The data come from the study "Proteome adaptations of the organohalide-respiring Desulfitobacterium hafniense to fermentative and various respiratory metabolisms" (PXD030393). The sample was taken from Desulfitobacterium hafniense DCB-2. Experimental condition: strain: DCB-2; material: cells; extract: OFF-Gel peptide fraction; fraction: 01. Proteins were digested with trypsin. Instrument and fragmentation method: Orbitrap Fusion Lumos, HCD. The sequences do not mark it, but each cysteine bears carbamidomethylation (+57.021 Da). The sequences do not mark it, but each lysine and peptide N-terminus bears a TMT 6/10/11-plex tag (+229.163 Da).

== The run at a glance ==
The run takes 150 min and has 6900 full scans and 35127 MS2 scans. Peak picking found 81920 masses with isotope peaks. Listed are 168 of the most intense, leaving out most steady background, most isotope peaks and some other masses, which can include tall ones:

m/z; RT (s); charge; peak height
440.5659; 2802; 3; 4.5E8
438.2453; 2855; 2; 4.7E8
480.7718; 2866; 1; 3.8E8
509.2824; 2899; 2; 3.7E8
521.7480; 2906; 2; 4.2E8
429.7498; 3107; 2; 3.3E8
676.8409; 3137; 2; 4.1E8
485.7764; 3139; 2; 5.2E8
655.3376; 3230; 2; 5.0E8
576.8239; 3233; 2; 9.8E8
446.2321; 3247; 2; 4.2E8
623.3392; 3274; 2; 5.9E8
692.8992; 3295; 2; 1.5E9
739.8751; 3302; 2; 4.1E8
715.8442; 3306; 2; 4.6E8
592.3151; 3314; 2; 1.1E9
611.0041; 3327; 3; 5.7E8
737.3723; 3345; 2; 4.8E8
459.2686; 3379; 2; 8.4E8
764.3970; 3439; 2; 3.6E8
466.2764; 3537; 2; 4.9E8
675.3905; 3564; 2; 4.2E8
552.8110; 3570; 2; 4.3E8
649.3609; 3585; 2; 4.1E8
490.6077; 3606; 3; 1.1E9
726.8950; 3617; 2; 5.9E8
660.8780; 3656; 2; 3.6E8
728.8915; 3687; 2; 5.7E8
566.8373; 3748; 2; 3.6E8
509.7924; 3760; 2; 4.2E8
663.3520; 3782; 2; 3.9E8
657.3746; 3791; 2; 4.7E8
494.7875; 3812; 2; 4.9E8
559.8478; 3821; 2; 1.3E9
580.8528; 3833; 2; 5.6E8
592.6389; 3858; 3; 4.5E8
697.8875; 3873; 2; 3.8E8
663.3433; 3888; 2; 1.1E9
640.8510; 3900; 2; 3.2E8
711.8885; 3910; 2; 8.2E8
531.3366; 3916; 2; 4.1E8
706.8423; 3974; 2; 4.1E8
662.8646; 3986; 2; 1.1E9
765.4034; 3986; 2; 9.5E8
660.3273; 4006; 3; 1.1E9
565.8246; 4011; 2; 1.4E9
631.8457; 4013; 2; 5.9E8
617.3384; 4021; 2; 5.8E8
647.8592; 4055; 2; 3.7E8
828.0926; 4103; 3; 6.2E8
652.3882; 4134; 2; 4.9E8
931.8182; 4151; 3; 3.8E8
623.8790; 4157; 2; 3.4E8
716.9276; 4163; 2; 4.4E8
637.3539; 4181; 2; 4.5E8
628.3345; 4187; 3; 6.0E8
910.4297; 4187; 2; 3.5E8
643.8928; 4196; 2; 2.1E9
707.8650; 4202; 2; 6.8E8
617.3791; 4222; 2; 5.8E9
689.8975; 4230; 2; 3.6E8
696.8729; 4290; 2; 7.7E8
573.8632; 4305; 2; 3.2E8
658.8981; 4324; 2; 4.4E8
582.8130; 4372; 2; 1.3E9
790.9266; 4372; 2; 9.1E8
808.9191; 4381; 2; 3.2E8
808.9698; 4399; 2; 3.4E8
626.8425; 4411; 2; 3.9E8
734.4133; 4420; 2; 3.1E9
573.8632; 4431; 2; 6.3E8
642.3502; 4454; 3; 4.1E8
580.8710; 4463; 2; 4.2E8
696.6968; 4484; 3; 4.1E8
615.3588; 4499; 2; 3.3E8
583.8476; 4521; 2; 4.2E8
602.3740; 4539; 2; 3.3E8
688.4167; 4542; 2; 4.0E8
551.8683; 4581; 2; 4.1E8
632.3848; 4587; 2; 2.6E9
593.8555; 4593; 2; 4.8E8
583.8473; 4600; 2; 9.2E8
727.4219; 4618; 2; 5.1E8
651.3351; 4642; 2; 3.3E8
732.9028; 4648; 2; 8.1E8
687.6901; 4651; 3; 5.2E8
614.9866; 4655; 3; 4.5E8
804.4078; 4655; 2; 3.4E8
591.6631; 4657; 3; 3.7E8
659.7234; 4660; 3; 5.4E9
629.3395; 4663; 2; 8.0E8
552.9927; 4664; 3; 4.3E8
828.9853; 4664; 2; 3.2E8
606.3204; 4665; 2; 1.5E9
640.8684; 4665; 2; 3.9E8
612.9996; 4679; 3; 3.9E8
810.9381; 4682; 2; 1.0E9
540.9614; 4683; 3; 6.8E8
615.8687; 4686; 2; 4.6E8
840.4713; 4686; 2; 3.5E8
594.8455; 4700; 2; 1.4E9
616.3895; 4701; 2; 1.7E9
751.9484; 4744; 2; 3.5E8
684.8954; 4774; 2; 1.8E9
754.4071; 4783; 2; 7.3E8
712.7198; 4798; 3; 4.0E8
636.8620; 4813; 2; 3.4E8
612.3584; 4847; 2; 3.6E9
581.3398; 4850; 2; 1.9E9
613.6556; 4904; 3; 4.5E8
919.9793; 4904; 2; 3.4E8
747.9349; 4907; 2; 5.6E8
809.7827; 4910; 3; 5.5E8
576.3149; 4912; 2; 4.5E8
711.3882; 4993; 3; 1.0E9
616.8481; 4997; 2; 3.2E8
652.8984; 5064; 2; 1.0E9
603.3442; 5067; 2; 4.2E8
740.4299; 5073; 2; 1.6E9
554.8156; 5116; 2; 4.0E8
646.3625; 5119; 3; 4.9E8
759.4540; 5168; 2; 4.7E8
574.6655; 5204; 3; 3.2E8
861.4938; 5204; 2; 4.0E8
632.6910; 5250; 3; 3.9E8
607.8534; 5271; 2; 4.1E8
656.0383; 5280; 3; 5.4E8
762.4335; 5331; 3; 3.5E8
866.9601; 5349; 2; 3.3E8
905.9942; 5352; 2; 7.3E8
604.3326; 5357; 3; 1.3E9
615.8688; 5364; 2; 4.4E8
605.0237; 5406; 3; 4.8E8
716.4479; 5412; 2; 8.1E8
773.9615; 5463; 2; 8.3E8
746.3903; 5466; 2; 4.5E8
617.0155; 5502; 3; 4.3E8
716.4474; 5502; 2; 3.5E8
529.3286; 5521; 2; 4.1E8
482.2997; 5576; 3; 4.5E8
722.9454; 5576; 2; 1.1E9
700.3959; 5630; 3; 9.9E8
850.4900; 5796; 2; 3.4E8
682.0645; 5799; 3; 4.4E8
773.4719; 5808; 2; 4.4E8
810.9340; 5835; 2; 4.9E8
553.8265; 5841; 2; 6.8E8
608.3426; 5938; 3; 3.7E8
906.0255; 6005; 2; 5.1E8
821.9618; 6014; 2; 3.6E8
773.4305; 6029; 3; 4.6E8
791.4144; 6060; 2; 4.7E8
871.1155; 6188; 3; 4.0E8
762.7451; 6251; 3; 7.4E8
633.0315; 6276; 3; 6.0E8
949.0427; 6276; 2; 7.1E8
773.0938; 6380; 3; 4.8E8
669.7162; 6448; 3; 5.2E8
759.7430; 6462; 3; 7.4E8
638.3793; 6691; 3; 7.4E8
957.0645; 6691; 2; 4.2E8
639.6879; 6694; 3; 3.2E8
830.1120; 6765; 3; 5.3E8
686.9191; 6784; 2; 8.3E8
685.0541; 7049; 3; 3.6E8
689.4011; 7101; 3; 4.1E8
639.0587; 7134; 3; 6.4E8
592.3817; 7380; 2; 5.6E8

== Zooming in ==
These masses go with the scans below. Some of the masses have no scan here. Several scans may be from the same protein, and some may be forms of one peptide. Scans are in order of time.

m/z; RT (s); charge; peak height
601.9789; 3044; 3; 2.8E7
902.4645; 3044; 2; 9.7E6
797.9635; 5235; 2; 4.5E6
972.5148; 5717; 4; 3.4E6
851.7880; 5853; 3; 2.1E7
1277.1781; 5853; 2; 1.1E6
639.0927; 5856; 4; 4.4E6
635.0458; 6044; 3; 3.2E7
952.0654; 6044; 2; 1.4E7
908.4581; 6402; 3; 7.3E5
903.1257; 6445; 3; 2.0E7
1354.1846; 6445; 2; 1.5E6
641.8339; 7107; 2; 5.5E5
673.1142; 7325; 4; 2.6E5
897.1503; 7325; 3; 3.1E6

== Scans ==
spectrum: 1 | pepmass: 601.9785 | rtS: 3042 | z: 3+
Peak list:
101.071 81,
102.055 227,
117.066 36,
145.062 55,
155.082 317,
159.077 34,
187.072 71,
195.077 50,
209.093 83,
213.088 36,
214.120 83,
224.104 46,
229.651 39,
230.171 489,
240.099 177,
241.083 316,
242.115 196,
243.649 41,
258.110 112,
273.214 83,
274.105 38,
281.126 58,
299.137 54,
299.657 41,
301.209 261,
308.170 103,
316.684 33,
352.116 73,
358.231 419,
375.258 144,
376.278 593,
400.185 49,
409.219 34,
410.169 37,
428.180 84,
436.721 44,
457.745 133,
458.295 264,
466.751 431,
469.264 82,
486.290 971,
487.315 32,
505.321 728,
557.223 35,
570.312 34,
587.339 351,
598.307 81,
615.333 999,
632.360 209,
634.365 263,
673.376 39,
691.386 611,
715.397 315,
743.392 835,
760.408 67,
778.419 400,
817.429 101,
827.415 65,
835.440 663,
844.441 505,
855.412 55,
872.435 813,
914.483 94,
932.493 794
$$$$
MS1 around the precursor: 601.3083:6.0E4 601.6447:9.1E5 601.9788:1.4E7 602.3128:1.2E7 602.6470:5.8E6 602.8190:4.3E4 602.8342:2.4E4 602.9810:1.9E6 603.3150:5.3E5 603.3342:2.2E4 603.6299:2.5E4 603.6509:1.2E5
Top candidate: AGQEQEPGSGEEK (0.99)
Source protein: Dak phosphatase (Dhaf_3837, B8FS65)
Assignments: b4 = 615.33, b3 = 486.29, b5 = 743.39, b6 = 872.44, y7 = 932.49, y2 = 505.32, y6 = 835.44, y4 = 691.39, y1 = 376.28, a6 = 844.44, cleaved tag = 230.17, y7++ = 466.75, b2 = 358.23, y5 = 778.42, a4 = 587.34, internal-PG = 155.08, a5 = 715.40, a3 = 458.30, y3 = 634.37, b1 = 301.21, imm(E) = 102.06, internal-PGS = 242.12, internal-QE-H2O = 240.10, y7-H2O++ = 457.75, internal-QE = 258.11, y6-H2O = 817.43, y7-H2O = 914.48, internal-PGSGE = 428.18, a1 = 273.21, b3-NH3 = 469.26, imm(Q) = 101.07, b4-NH3 = 598.31, internal-GE = 187.07, y5-H2O = 760.41, internal-GS = 145.06, b6-NH3 = 855.41, internal-PGSG = 299.14, internal-PGS-H2O = 224.10, y4-H2O = 673.38, internal-SGE = 274.11, internal-GS-CO = 117.07, internal-PGSGEE = 557.22, internal-GE-CO = 159.08, y6-H2O++ = 409.22, y2-H2O = 487.32

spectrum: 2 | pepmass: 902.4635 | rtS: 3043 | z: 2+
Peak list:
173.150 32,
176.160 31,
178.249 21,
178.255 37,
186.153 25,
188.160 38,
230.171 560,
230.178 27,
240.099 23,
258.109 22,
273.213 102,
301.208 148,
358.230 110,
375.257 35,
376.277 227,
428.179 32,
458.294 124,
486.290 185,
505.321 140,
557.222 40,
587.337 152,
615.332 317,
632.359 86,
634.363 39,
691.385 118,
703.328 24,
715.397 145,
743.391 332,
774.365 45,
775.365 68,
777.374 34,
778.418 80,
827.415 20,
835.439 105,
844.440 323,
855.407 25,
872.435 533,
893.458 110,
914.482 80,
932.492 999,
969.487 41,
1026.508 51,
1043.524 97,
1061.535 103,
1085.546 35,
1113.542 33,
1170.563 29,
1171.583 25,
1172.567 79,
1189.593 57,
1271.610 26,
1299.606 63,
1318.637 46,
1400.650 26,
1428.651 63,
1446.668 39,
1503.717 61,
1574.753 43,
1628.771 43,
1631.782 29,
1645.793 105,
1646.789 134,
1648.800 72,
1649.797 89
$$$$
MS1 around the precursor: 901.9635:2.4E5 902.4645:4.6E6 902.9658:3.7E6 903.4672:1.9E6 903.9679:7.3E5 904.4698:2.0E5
Same neutral mass as scan 1, at another charge and at about the same time. The peaks in common include scan 1's b6, y1, y2, y3, y4, y5, y6 and y7.
Top candidate: AGQEQEPGSGEEK (0.99)
Source protein: Dak phosphatase (Dhaf_3837, B8FS65)
Assignments: y7 = 932.49, cleaved tag = 230.17, b6 = 872.44, b5 = 743.39, a6 = 844.44, b4 = 615.33, y1 = 376.28, b3 = 486.29, a4 = 587.34, b1 = 301.21, a5 = 715.40, y2 = 505.32, a3 = 458.29, y4 = 691.39, b2 = 358.23, prec-H2O++ = 893.46, y6 = 835.44, y8 = 1061.54, a1 = 273.21, y8-H2O = 1043.52, y5 = 778.42, y7-H2O = 914.48, y9-NH3 = 1172.57, b12 = 1428.65, b11 = 1299.61, y12 = 1503.72, y9 = 1189.59, b8 = 1026.51, y10 = 1318.64, b7 = 969.49, internal-PGSGEE = 557.22, y3 = 634.36, a9 = 1085.55, b9 = 1113.54, internal-PGSGE = 428.18, b10 = 1170.56, a12 = 1400.65, a11 = 1271.61, y9-H2O = 1171.58, b6-NH3 = 855.41, internal-QE-H2O = 240.10, internal-QE = 258.11

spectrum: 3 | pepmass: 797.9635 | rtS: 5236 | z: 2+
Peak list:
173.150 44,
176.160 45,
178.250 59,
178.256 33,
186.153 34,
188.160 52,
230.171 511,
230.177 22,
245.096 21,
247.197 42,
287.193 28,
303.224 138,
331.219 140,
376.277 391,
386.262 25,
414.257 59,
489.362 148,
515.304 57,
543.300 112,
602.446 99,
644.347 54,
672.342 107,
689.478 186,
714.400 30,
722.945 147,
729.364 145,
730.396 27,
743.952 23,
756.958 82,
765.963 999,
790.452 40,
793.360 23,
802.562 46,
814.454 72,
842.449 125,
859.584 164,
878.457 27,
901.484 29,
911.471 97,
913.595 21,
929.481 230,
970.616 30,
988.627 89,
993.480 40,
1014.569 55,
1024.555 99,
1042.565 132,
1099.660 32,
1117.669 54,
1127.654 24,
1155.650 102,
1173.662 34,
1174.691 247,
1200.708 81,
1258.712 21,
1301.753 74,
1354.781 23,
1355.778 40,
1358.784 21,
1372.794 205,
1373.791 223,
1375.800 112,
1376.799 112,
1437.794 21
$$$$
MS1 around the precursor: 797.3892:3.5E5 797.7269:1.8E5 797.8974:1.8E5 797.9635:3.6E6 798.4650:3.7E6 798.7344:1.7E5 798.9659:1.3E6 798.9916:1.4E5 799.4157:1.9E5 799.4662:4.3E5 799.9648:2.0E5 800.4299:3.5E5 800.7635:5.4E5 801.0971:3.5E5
Top candidate: TM(+15.99)EEGLSLIK (0.99)
Source protein: Dak phosphatase (Dhaf_3837, B8FS65)
Assignments: prec-CH4SO++ = 765.96, cleaved tag = 230.17, y1 = 376.28, b7-CH4SO = 929.48, y4 = 689.48, y6 = 859.58, y2 = 489.36, b5-CH4SO = 729.36, b1 = 331.22, a1 = 303.22, b8-CH4SO = 1042.57, b6-CH4SO = 842.45, b3-CH4SO = 543.30, b4-CH4SO = 672.34, b9-CH4SO = 1155.65, y3 = 602.45, y7 = 988.63, y9-CH4SO = 1200.71, b2-CH4SO = 414.26, y8 = 1117.67, y5 = 802.56, b7 = 993.48, y8-H2O = 1099.66, y7-H2O = 970.62, b5 = 793.36

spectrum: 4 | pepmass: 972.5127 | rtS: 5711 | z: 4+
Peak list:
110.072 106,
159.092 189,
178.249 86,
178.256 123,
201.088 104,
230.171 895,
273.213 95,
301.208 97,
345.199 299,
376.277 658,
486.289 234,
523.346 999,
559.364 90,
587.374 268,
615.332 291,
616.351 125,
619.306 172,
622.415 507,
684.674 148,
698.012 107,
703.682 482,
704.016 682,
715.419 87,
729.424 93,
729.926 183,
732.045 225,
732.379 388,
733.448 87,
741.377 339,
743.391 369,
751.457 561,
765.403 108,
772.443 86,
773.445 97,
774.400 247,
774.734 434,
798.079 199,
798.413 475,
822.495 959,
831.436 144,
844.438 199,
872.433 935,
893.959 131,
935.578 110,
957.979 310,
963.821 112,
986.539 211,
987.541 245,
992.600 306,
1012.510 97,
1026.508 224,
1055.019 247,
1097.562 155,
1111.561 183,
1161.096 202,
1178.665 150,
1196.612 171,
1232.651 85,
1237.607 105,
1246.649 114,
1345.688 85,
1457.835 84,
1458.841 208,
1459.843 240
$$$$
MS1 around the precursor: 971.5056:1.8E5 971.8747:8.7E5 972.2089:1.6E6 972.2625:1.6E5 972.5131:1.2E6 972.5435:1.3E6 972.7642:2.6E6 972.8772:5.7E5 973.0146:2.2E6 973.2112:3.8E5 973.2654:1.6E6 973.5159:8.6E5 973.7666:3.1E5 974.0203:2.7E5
Compared with scan 1, this peptide measures about 2083.11 Da heavier. The peaks in common include scan 1's b1, b3, b4, b5, b6 and y1.
Top candidate: AGQEQEPGSGEEKEHGIVAVAM(+15.99)GEGIAEVFK (0.99)
Source protein: Dak phosphatase (Dhaf_3837, B8FS65)
Assignments: y2 = 523.35, y5 = 822.50, b6 = 872.43, cleaved tag = 230.17, b16+++ isotope = 704.02, y1 = 376.28, y4 = 751.46, y3 = 622.42, b16+++ = 703.68, b19+++ isotope = 798.41, b18+++ isotope = 774.73, b5 = 743.39, b17+++ = 741.38, b14++ = 957.98, y7 = 992.60, b4 = 615.33, b18+++ = 774.40, b16++ = 1055.02, b3 = 486.29, b8 = 1026.51, b18++ = 1161.10, a6 = 844.44, b19+++ = 798.08, b17++ = 1111.56, b19++ = 1196.61, y9 = 1178.67, b15+++ = 684.67, internal-EEK = 616.35, y6 = 935.58, imm(H) = 110.07, internal-AE = 201.09, b1 = 301.21, a1 = 273.21, y4-H2O = 733.45

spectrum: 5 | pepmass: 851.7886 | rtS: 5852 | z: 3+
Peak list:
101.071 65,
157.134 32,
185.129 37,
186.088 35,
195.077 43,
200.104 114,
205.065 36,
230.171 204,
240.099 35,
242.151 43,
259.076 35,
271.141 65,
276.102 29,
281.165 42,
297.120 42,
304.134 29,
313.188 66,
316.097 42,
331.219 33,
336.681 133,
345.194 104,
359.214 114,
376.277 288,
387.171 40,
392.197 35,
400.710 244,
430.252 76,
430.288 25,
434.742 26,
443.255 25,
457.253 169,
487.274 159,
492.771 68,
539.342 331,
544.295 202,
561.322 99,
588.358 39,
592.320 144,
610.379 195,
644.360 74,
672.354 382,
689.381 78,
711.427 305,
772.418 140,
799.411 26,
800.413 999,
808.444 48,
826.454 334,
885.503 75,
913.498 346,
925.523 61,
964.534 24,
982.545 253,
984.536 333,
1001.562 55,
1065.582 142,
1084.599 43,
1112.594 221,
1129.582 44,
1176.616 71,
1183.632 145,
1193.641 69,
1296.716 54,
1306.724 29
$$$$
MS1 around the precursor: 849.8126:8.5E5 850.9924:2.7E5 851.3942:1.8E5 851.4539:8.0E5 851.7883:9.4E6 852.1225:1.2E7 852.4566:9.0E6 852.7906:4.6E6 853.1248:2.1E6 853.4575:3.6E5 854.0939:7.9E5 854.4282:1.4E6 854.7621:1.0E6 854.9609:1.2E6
Top candidate: EAGGQQIAQALQM(+15.99)GVDTAYK (0.99)
Source protein: Dak phosphatase (Dhaf_3837, B8FS65)
Assignments: b6 = 800.41, b5 = 672.35, b7 = 913.50, y5 = 826.45, b8 = 984.54, y2 = 539.34, y4 = 711.43, y1 = 376.28, y7 = 982.55, b9 = 1112.59, cleaved tag = 230.17, b4 = 544.30, y3 = 610.38, b3 = 487.27, b10 = 1183.63, y8-CH4SO = 1065.58, a6 = 772.42, b1 = 359.21, internal-AQ = 200.10, b2 = 430.25, a7 = 885.50, a5 = 644.36, y9-CH4SO = 1193.64, internal-QIA = 313.19, imm(Q) = 101.07, internal-AQA = 271.14, y6 = 925.52, b11 = 1296.72, y5-H2O = 808.44, y8 = 1129.58, internal-QI = 242.15, a9 = 1084.60, internal-IA = 185.13, internal-M(+15.99)G = 205.07, internal-GQ = 186.09, a1 = 331.22, internal-IA-CO = 157.13, internal-M(+15.99)GV = 304.13, y10-CH4SO = 1306.72, internal-QM(+15.99) = 276.10, y7-H2O = 964.53

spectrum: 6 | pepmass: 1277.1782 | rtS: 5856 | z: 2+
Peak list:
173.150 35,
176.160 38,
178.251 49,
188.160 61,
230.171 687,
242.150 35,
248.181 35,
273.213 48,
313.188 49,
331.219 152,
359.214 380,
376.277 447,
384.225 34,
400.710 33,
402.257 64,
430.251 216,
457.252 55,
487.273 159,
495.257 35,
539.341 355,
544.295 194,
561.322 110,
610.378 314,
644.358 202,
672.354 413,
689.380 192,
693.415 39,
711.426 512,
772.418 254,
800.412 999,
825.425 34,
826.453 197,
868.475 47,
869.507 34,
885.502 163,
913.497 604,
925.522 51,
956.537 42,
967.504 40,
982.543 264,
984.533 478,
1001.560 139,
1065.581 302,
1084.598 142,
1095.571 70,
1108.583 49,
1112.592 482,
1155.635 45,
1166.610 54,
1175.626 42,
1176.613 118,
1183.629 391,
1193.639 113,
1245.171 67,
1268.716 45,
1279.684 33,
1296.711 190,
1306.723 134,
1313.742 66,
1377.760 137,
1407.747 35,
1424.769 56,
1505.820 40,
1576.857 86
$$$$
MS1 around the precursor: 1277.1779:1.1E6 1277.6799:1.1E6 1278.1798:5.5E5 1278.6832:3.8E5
Same neutral mass as scan 5, at another charge and at about the same time. Shared peaks include scan 5's b11, y1, y2, y3, y4, y5, y6 and y7.
Top candidate: EAGGQQIAQALQM(+15.99)GVDTAYK (0.99)
Source protein: Dak phosphatase (Dhaf_3837, B8FS65)
Assignments: b6 = 800.41, cleaved tag = 230.17, b7 = 913.50, y4 = 711.43, b9 = 1112.59, b8 = 984.53, y1 = 376.28, b5 = 672.35, b10 = 1183.63, b1 = 359.21, y2 = 539.34, y3 = 610.38, y8-CH4SO = 1065.58, y7 = 982.54, a6 = 772.42, b2 = 430.25, a5 = 644.36, y5 = 826.45, b4 = 544.30, b11 = 1296.71, a7 = 885.50, b3 = 487.27, a1 = 331.22, a9 = 1084.60, y11-CH4SO = 1377.76, y10-CH4SO = 1306.72, y9-CH4SO = 1193.64, y13-CH4SO = 1576.86, b9-NH3 = 1095.57, prec-CH4SO++ = 1245.17, a2 = 402.26, b12 = 1424.77, b10-NH3 = 1166.61, y6 = 925.52, internal-QIA = 313.19, y14-H2O++ = 868.48, a10 = 1155.64, a11 = 1268.72, a8 = 956.54, y12-CH4SO = 1505.82, b8-NH3 = 967.50, y4-H2O = 693.42, b12-NH3 = 1407.75, internal-QI = 242.15, internal-IAQA = 384.23, b11-NH3 = 1279.68

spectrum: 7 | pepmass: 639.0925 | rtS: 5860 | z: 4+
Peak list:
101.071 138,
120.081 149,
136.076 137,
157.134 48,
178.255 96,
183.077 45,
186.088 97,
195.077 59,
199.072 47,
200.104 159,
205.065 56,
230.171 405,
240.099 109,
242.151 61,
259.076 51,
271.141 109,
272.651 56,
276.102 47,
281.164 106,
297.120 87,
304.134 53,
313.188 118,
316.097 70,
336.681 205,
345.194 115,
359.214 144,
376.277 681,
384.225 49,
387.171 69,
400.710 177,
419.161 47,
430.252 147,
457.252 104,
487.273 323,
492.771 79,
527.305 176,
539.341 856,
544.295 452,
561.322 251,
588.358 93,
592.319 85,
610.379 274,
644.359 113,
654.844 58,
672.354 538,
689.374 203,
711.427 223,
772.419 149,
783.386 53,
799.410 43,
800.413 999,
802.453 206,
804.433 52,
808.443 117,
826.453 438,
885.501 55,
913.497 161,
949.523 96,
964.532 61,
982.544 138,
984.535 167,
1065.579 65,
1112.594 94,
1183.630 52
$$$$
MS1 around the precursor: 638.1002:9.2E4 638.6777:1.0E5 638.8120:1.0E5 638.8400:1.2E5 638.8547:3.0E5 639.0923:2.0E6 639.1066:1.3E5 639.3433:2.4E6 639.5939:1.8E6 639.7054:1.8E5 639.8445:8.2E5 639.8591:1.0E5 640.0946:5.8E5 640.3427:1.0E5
The same neutral mass as scan 6, in a different charge state and at about the same time. Shared peaks include that scan's b9, b10, y1, y2, y3, y4, y5 and y7.
Top candidate: EAGGQQIAQALQM(+15.99)GVDTAYK (0.99)
Source protein: Dak phosphatase (Dhaf_3837, B8FS65)
Assignments: b6 = 800.41, y2 = 539.34, y1 = 376.28, b5 = 672.35, b4 = 544.30, y5 = 826.45, cleaved tag = 230.17, b3 = 487.27, y3 = 610.38, y4 = 711.43, b8 = 984.54, b7 = 913.50, internal-AQ = 200.10, a6 = 772.42, b2 = 430.25, b1 = 359.21, y7 = 982.54, imm(Q) = 101.07, imm(Y) = 136.08, internal-QIA = 313.19, y5-H2O = 808.44, a5 = 644.36, internal-AQA = 271.14, internal-GQ = 186.09, b9 = 1112.59, y8-CH4SO = 1065.58, internal-QI = 242.15, y7-H2O = 964.53, internal-M(+15.99)G = 205.07, a7 = 885.50, internal-M(+15.99)GV = 304.13, b6-NH3 = 783.39, b10 = 1183.63, internal-IAQA = 384.23, internal-QM(+15.99) = 276.10, internal-M(+15.99)GVD = 419.16

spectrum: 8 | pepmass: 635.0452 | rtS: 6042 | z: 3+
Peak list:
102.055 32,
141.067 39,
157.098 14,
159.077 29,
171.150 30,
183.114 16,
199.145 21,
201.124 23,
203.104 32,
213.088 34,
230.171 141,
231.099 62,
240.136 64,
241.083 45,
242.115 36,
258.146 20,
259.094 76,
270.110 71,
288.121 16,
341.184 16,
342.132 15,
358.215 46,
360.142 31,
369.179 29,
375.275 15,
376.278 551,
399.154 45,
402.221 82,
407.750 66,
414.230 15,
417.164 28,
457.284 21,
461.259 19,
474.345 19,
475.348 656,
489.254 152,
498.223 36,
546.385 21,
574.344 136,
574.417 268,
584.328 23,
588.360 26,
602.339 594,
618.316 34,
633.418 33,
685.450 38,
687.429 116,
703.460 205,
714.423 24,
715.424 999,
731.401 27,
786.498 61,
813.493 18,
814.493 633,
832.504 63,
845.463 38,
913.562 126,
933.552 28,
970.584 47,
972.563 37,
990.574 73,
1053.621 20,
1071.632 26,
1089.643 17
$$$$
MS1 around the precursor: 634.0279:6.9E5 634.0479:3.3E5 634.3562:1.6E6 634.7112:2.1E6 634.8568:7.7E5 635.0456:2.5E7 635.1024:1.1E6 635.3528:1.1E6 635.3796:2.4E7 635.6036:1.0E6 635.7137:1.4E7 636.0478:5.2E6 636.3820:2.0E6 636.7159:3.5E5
Top candidate: GDSLLVVGTEEVVK (0.99)
Source protein: Dak phosphatase (Dhaf_3837, B8FS65)
Assignments: b5 = 715.42, y2 = 475.35, b6 = 814.49, b4 = 602.34, y1 = 376.28, y3 = 574.42, y4 = 703.46, b3 = 489.25, cleaved tag = 230.17, a4 = 574.34, b7 = 913.56, a5 = 687.43, b2 = 402.22, internal-EE = 259.09, y7 = 990.57, internal-GTE-H2O = 270.11, y5-H2O++ = 407.75, internal-VGT-H2O = 240.14, y5 = 832.50, internal-TE = 231.10, a6 = 786.50, b8 = 970.58, internal-EE-H2O = 241.08, internal-GT-H2O = 141.07, y4-H2O = 685.45, y7-H2O = 972.56, internal-TE-H2O = 213.09, internal-TE-CO = 203.10, imm(E) = 102.06, internal-TEE = 360.14, internal-VV-CO = 171.15, internal-GT = 159.08, y6 = 933.55, internal-GTEE = 417.16, b9 = 1071.63, internal-SL = 201.12, b4-H2O = 584.33, internal-VV = 199.15, b9-H2O = 1053.62, internal-VGT = 258.15, a3 = 461.26, y8 = 1089.64, internal-GTE = 288.12, internal-SL-H2O = 183.11, internal-TEE-H2O = 342.13, internal-VG = 157.10

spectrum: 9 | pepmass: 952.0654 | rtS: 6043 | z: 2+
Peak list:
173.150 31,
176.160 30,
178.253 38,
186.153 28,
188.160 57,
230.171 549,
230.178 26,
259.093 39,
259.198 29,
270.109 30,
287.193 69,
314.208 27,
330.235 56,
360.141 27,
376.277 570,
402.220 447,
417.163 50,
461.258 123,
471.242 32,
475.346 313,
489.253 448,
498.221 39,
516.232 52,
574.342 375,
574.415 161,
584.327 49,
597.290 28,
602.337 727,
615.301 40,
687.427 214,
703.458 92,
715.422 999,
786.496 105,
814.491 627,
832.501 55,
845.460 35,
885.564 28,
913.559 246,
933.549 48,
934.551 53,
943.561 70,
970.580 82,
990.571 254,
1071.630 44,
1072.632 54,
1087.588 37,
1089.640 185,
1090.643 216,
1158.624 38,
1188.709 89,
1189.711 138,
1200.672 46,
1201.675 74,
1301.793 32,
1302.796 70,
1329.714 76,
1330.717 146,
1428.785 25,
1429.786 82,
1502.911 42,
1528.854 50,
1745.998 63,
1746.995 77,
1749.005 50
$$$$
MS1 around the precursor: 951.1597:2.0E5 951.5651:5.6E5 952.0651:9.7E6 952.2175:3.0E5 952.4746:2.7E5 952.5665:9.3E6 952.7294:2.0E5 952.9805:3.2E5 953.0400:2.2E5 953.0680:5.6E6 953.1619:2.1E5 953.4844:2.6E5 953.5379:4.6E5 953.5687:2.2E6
The same neutral mass as scan 8, at another charge and at about the same time. Recurring here: scan 8's y1, y2, y3, y4, y5, y6, y7 and y8.
Top candidate: GDSLLVVGTEEVVK (0.99)
Source protein: Dak phosphatase (Dhaf_3837, B8FS65)
Assignments: b5 = 715.42, b4 = 602.34, b6 = 814.49, y1 = 376.28, cleaved tag = 230.17, b3 = 489.25, b2 = 402.22, a4 = 574.34, y2 = 475.35, y7 = 990.57, b7 = 913.56, y8 isotope = 1090.64, a5 = 687.43, y8 = 1089.64, y3 = 574.42, a3 = 461.26, a6 = 786.50, y4 = 703.46, y9 = 1188.71, b8 = 970.58, b11 = 1329.71, prec-NH3++ = 943.56, b1 = 287.19, y5 = 832.50, b9 isotope = 1072.63, y6 isotope = 934.55, internal-GTEE = 417.16, b4-H2O = 584.33, y6 = 933.55, b10 = 1200.67, b9 = 1071.63, internal-EE = 259.09, b3-H2O = 471.24, y10 = 1301.79, a1 = 259.20, a7 = 885.56, internal-TEE = 360.14, internal-SLL = 314.21, b12 = 1428.79

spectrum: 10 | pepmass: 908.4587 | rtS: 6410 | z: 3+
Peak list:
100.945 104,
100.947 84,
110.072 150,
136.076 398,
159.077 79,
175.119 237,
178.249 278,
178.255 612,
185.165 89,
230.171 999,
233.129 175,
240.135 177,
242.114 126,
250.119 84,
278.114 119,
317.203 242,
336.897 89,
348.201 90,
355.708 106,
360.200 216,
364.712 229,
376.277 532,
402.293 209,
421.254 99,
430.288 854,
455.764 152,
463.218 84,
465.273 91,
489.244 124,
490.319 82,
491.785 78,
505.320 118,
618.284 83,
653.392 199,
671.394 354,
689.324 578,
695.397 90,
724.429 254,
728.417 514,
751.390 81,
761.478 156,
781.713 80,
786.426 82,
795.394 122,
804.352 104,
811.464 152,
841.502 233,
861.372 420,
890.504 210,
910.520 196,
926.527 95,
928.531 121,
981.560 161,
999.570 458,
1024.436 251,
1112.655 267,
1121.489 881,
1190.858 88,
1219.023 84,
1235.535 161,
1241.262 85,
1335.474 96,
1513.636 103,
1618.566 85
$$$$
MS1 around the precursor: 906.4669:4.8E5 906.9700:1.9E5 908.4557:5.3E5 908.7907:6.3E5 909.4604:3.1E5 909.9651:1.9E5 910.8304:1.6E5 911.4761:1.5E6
Top candidate: SIP(+15.99)QGISALVNYNPYGDAEENAR (0.75)
Source protein: Dak phosphatase (Dhaf_3837, B8FS65), if the peptide is right
Assignments: cleaved tag = 230.17, y10 = 1121.49, b2 = 430.29, y6 = 689.32, b5 = 728.42, b8 = 999.57, y8 = 861.37, imm(Y) = 136.08, b4 = 671.39, b9 = 1112.66, y9 = 1024.44, b1 = 317.20, y1 = 175.12, b6 = 841.50, y3 = 360.20, a2 = 402.29, b7-H2O = 910.52, b8-H2O = 981.56, y11 = 1235.54, internal-P(+15.99)Q = 242.11, y4 = 489.24, b7 = 928.53, internal-NY = 278.11, y7 = 804.35, internal-NY-CO = 250.12, y5 = 618.28, internal-SA = 159.08

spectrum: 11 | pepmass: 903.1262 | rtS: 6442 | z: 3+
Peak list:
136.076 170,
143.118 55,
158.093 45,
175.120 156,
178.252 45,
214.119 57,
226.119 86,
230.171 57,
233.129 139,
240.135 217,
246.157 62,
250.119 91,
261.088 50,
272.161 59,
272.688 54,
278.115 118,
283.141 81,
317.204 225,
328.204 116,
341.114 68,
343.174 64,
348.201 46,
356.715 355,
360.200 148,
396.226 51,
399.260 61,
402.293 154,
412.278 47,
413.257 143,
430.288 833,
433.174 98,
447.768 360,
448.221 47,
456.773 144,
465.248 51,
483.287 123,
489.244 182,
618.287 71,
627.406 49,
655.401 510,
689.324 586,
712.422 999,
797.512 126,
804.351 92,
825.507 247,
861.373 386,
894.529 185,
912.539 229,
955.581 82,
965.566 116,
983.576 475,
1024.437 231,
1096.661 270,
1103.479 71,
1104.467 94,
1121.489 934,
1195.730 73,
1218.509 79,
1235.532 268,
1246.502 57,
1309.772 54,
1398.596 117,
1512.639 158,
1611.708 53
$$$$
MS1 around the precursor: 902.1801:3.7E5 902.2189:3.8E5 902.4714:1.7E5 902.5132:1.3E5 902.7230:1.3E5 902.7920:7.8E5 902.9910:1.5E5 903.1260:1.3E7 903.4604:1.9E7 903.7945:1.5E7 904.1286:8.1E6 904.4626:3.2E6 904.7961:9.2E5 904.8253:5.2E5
Top candidate: SIPQGISALVNYNPYGDAEENAR (0.99)
Source protein: Dak phosphatase (Dhaf_3837, B8FS65)
Assignments: b5 = 712.42, y10 = 1121.49, b2 = 430.29, y6 = 689.32, b4 = 655.40, b8 = 983.58, y8 = 861.37, b9 = 1096.66, y11 = 1235.53, b6 = 825.51, y9 = 1024.44, b7 = 912.54, b1 = 317.20, b7-H2O = 894.53, y4 = 489.24, imm(Y) = 136.08, y13 = 1512.64, y1 = 175.12, a2 = 402.29, y3 = 360.20, a6 = 797.51, internal-NY = 278.12, y12 = 1398.60, b8-H2O = 965.57, internal-PYGD = 433.17, y10-NH3 = 1104.47, y7 = 804.35, internal-NY-CO = 250.12, internal-PQ = 226.12, a8 = 955.58, internal-PQG = 283.14, y11-NH3 = 1218.51, b10 = 1195.73, y5 = 618.29, y10-H2O = 1103.48, y3-NH3 = 343.17, y2 = 246.16, internal-ISA = 272.16, internal-VN = 214.12, cleaved tag = 230.17, b11 = 1309.77, y14 = 1611.71, internal-IPQG = 396.23, a4 = 627.41, b2-H2O = 412.28, y1-NH3 = 158.09

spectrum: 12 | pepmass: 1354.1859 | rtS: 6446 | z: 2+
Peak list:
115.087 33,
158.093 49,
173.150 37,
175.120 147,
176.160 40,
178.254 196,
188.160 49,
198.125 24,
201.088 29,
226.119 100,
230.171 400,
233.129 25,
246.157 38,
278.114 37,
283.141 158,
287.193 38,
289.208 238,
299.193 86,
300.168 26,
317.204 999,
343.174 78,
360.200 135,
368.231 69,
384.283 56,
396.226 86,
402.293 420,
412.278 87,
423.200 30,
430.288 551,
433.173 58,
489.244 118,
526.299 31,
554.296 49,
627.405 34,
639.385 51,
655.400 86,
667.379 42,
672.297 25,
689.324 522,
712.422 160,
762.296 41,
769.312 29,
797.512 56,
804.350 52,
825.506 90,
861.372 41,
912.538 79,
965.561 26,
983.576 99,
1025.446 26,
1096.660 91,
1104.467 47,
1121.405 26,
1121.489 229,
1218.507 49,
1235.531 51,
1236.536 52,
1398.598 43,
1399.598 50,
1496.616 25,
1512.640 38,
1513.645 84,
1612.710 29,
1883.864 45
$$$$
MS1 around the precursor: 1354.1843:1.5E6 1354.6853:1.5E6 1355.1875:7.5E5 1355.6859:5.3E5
Same neutral mass as scan 11, at another charge and at about the same time. Shared peaks include that scan's y4, y6, y7, y8, y10, y11, y12 and y13.
Top candidate: SIPQGISALVNYNPYGDAEENAR (0.99)
Source protein: Dak phosphatase (Dhaf_3837, B8FS65)
Assignments: b1 = 317.20, b2 = 430.29, y6 = 689.32, a2 = 402.29, cleaved tag = 230.17, a1 = 289.21, y10 = 1121.49, b5 = 712.42, internal-PQG = 283.14, y1 = 175.12, y3 = 360.20, y4 = 489.24, internal-PQ = 226.12, b8 = 983.58, b9 = 1096.66, b6 = 825.51, b2-H2O = 412.28, b4 = 655.40, internal-IPQG = 396.23, b7 = 912.54, y3-NH3 = 343.17, internal-PYGD = 433.17, a6 = 797.51, y11 isotope = 1236.54, y7 = 804.35, y11 = 1235.53, y12 isotope = 1399.60, y1-NH3 = 158.09, internal-PQGISA = 554.30, y11-NH3 = 1218.51, y10-NH3 = 1104.47, y12 = 1398.60, y8 = 861.37, y2 = 246.16, y13 = 1512.64, internal-NY = 278.11, a4 = 627.41, internal-AE = 201.09, b8-H2O = 965.56, y6-NH3 = 672.30, internal-PQ-CO = 198.13

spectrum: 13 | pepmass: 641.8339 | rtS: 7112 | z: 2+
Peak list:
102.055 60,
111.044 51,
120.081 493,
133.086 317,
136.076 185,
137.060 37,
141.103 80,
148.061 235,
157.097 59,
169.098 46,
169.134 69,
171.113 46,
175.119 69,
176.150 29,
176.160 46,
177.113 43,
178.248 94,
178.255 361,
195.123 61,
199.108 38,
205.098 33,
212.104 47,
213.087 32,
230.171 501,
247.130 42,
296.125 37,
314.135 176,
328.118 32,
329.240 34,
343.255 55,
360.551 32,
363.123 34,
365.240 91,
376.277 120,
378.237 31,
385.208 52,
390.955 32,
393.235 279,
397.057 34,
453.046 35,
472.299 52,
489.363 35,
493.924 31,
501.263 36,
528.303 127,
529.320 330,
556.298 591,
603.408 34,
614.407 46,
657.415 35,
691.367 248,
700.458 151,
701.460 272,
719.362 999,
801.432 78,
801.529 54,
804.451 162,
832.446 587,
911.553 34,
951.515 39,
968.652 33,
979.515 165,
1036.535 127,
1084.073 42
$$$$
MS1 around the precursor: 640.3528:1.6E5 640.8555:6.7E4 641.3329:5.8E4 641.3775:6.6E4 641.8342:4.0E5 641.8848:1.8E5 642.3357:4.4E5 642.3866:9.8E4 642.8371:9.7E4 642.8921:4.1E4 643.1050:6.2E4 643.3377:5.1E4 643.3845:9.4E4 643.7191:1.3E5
Top candidate: YYYIFGVE (0.99)
Source protein: Dak phosphatase (Dhaf_3837, B8FS65)
Assignments: b3 = 719.36, b2 = 556.30, b4 = 832.45, cleaved tag = 230.17, imm(F) = 120.08, b1 = 393.24, a3 = 691.37, y1 = 148.06, imm(Y) = 136.08, b5 = 979.52, a4 = 804.45, b6 = 1036.54, a2 = 528.30, a1 = 365.24, imm(E) = 102.06, internal-GV = 157.10, y2 = 247.13, a5 = 951.52, internal-FG = 205.10

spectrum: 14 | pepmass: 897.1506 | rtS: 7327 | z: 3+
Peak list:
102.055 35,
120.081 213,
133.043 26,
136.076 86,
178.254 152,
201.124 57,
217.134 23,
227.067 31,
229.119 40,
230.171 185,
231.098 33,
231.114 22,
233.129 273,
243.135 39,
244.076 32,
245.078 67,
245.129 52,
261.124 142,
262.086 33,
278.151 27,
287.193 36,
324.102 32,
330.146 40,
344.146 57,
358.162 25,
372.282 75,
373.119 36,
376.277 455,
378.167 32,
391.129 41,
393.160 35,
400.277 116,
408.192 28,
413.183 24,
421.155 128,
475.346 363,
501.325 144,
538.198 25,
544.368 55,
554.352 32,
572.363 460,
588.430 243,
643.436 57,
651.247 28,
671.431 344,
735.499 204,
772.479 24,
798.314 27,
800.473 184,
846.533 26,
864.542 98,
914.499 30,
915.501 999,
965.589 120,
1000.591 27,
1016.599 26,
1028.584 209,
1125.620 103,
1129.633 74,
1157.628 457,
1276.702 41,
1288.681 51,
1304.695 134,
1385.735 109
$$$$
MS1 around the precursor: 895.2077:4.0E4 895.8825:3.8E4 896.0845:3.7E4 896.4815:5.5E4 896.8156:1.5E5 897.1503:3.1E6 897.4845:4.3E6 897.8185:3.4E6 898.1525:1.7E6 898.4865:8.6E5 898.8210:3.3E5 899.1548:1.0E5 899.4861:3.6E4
Top candidate: GITAVEDLEFPYCTEFLVK (0.99)
Source protein: Dak phosphatase (Dhaf_3837, B8FS65)
Assignments: b7 = 915.50, b4 = 572.36, b9 = 1157.63, y1 = 376.28, y2 = 475.35, b5 = 671.43, internal-PY-CO = 233.13, y3 = 588.43, imm(F) = 120.08, b8 = 1028.58, y4 = 735.50, cleaved tag = 230.17, b6 = 800.47, b3 = 501.33, internal-PY = 261.12, b10 = 1304.70, internal-PYC = 421.16, y6 = 965.59, b2 = 400.28, y9 = 1385.74, y7 = 1125.62, y5 = 864.54, imm(Y) = 136.08, a2 = 372.28, a9 = 1129.63, internal-ED = 245.08, internal-VED = 344.15, internal-VE-CO = 201.12, a5 = 643.44, a4 = 544.37, internal-FP = 245.13, y8 = 1288.68, internal-CTE = 391.13, a10 = 1276.70, internal-VE = 229.12, internal-LE = 243.14, internal-CTE-H2O = 373.12, b1 = 287.19, imm(E) = 102.06, internal-TE = 231.10, internal-CT = 262.09, internal-TEF = 378.17, internal-CT-H2O = 244.08, b4-H2O = 554.35, internal-YC = 324.10, internal-ED-H2O = 227.07, internal-FPY = 408.19, internal-PYCTE = 651.25, internal-PYCTEF = 798.31, a8 = 1000.59, y5-H2O = 846.53, imm(C(cam)) = 133.04, internal-EDL = 358.16, internal-CTEF = 538.20, a6 = 772.48, internal-FP-CO = 217.13

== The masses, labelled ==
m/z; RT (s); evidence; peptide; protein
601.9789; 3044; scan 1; AGQEQEPGSGEEK; Dak phosphatase (B8FS65)
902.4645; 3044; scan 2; AGQEQEPGSGEEK; Dak phosphatase (B8FS65)
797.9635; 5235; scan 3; TM(+15.99)EEGLSLIK; Dak phosphatase (B8FS65)
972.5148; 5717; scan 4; AGQEQEPGSGEEKEHGIVAVAM(+15.99)GEGIAEVFK; Dak phosphatase (B8FS65)
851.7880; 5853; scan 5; EAGGQQIAQALQM(+15.99)GVDTAYK; Dak phosphatase (B8FS65)
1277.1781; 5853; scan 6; EAGGQQIAQALQM(+15.99)GVDTAYK; Dak phosphatase (B8FS65)
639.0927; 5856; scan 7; EAGGQQIAQALQM(+15.99)GVDTAYK; Dak phosphatase (B8FS65)
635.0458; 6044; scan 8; GDSLLVVGTEEVVK; Dak phosphatase (B8FS65)
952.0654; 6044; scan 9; GDSLLVVGTEEVVK; Dak phosphatase (B8FS65)
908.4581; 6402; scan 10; SIP(+15.99)QGISALVNYNPYGDAEENAR (uncertain); Dak phosphatase (B8FS65), if the peptide is right
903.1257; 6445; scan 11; SIPQGISALVNYNPYGDAEENAR; Dak phosphatase (B8FS65)
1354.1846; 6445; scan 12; SIPQGISALVNYNPYGDAEENAR; Dak phosphatase (B8FS65)
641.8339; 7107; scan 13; YYYIFGVE; Dak phosphatase (B8FS65)
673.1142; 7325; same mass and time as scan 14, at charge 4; GITAVEDLEFPYCTEFLVK; Dak phosphatase (B8FS65)
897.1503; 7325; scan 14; GITAVEDLEFPYCTEFLVK; Dak phosphatase (B8FS65)

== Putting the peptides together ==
- Scans 1, 2, 3, 4, 5, 6, 7, 8, 9, 11, 12, 13 and 14: 8 peptides of Dak phosphatase (Dhaf_3837, B8FS65). These scans cover residues 107-126, 229-247, 264-277, 330-360, 425-457 and 553-560 of its 560 residues. Scan 10 may belong here too.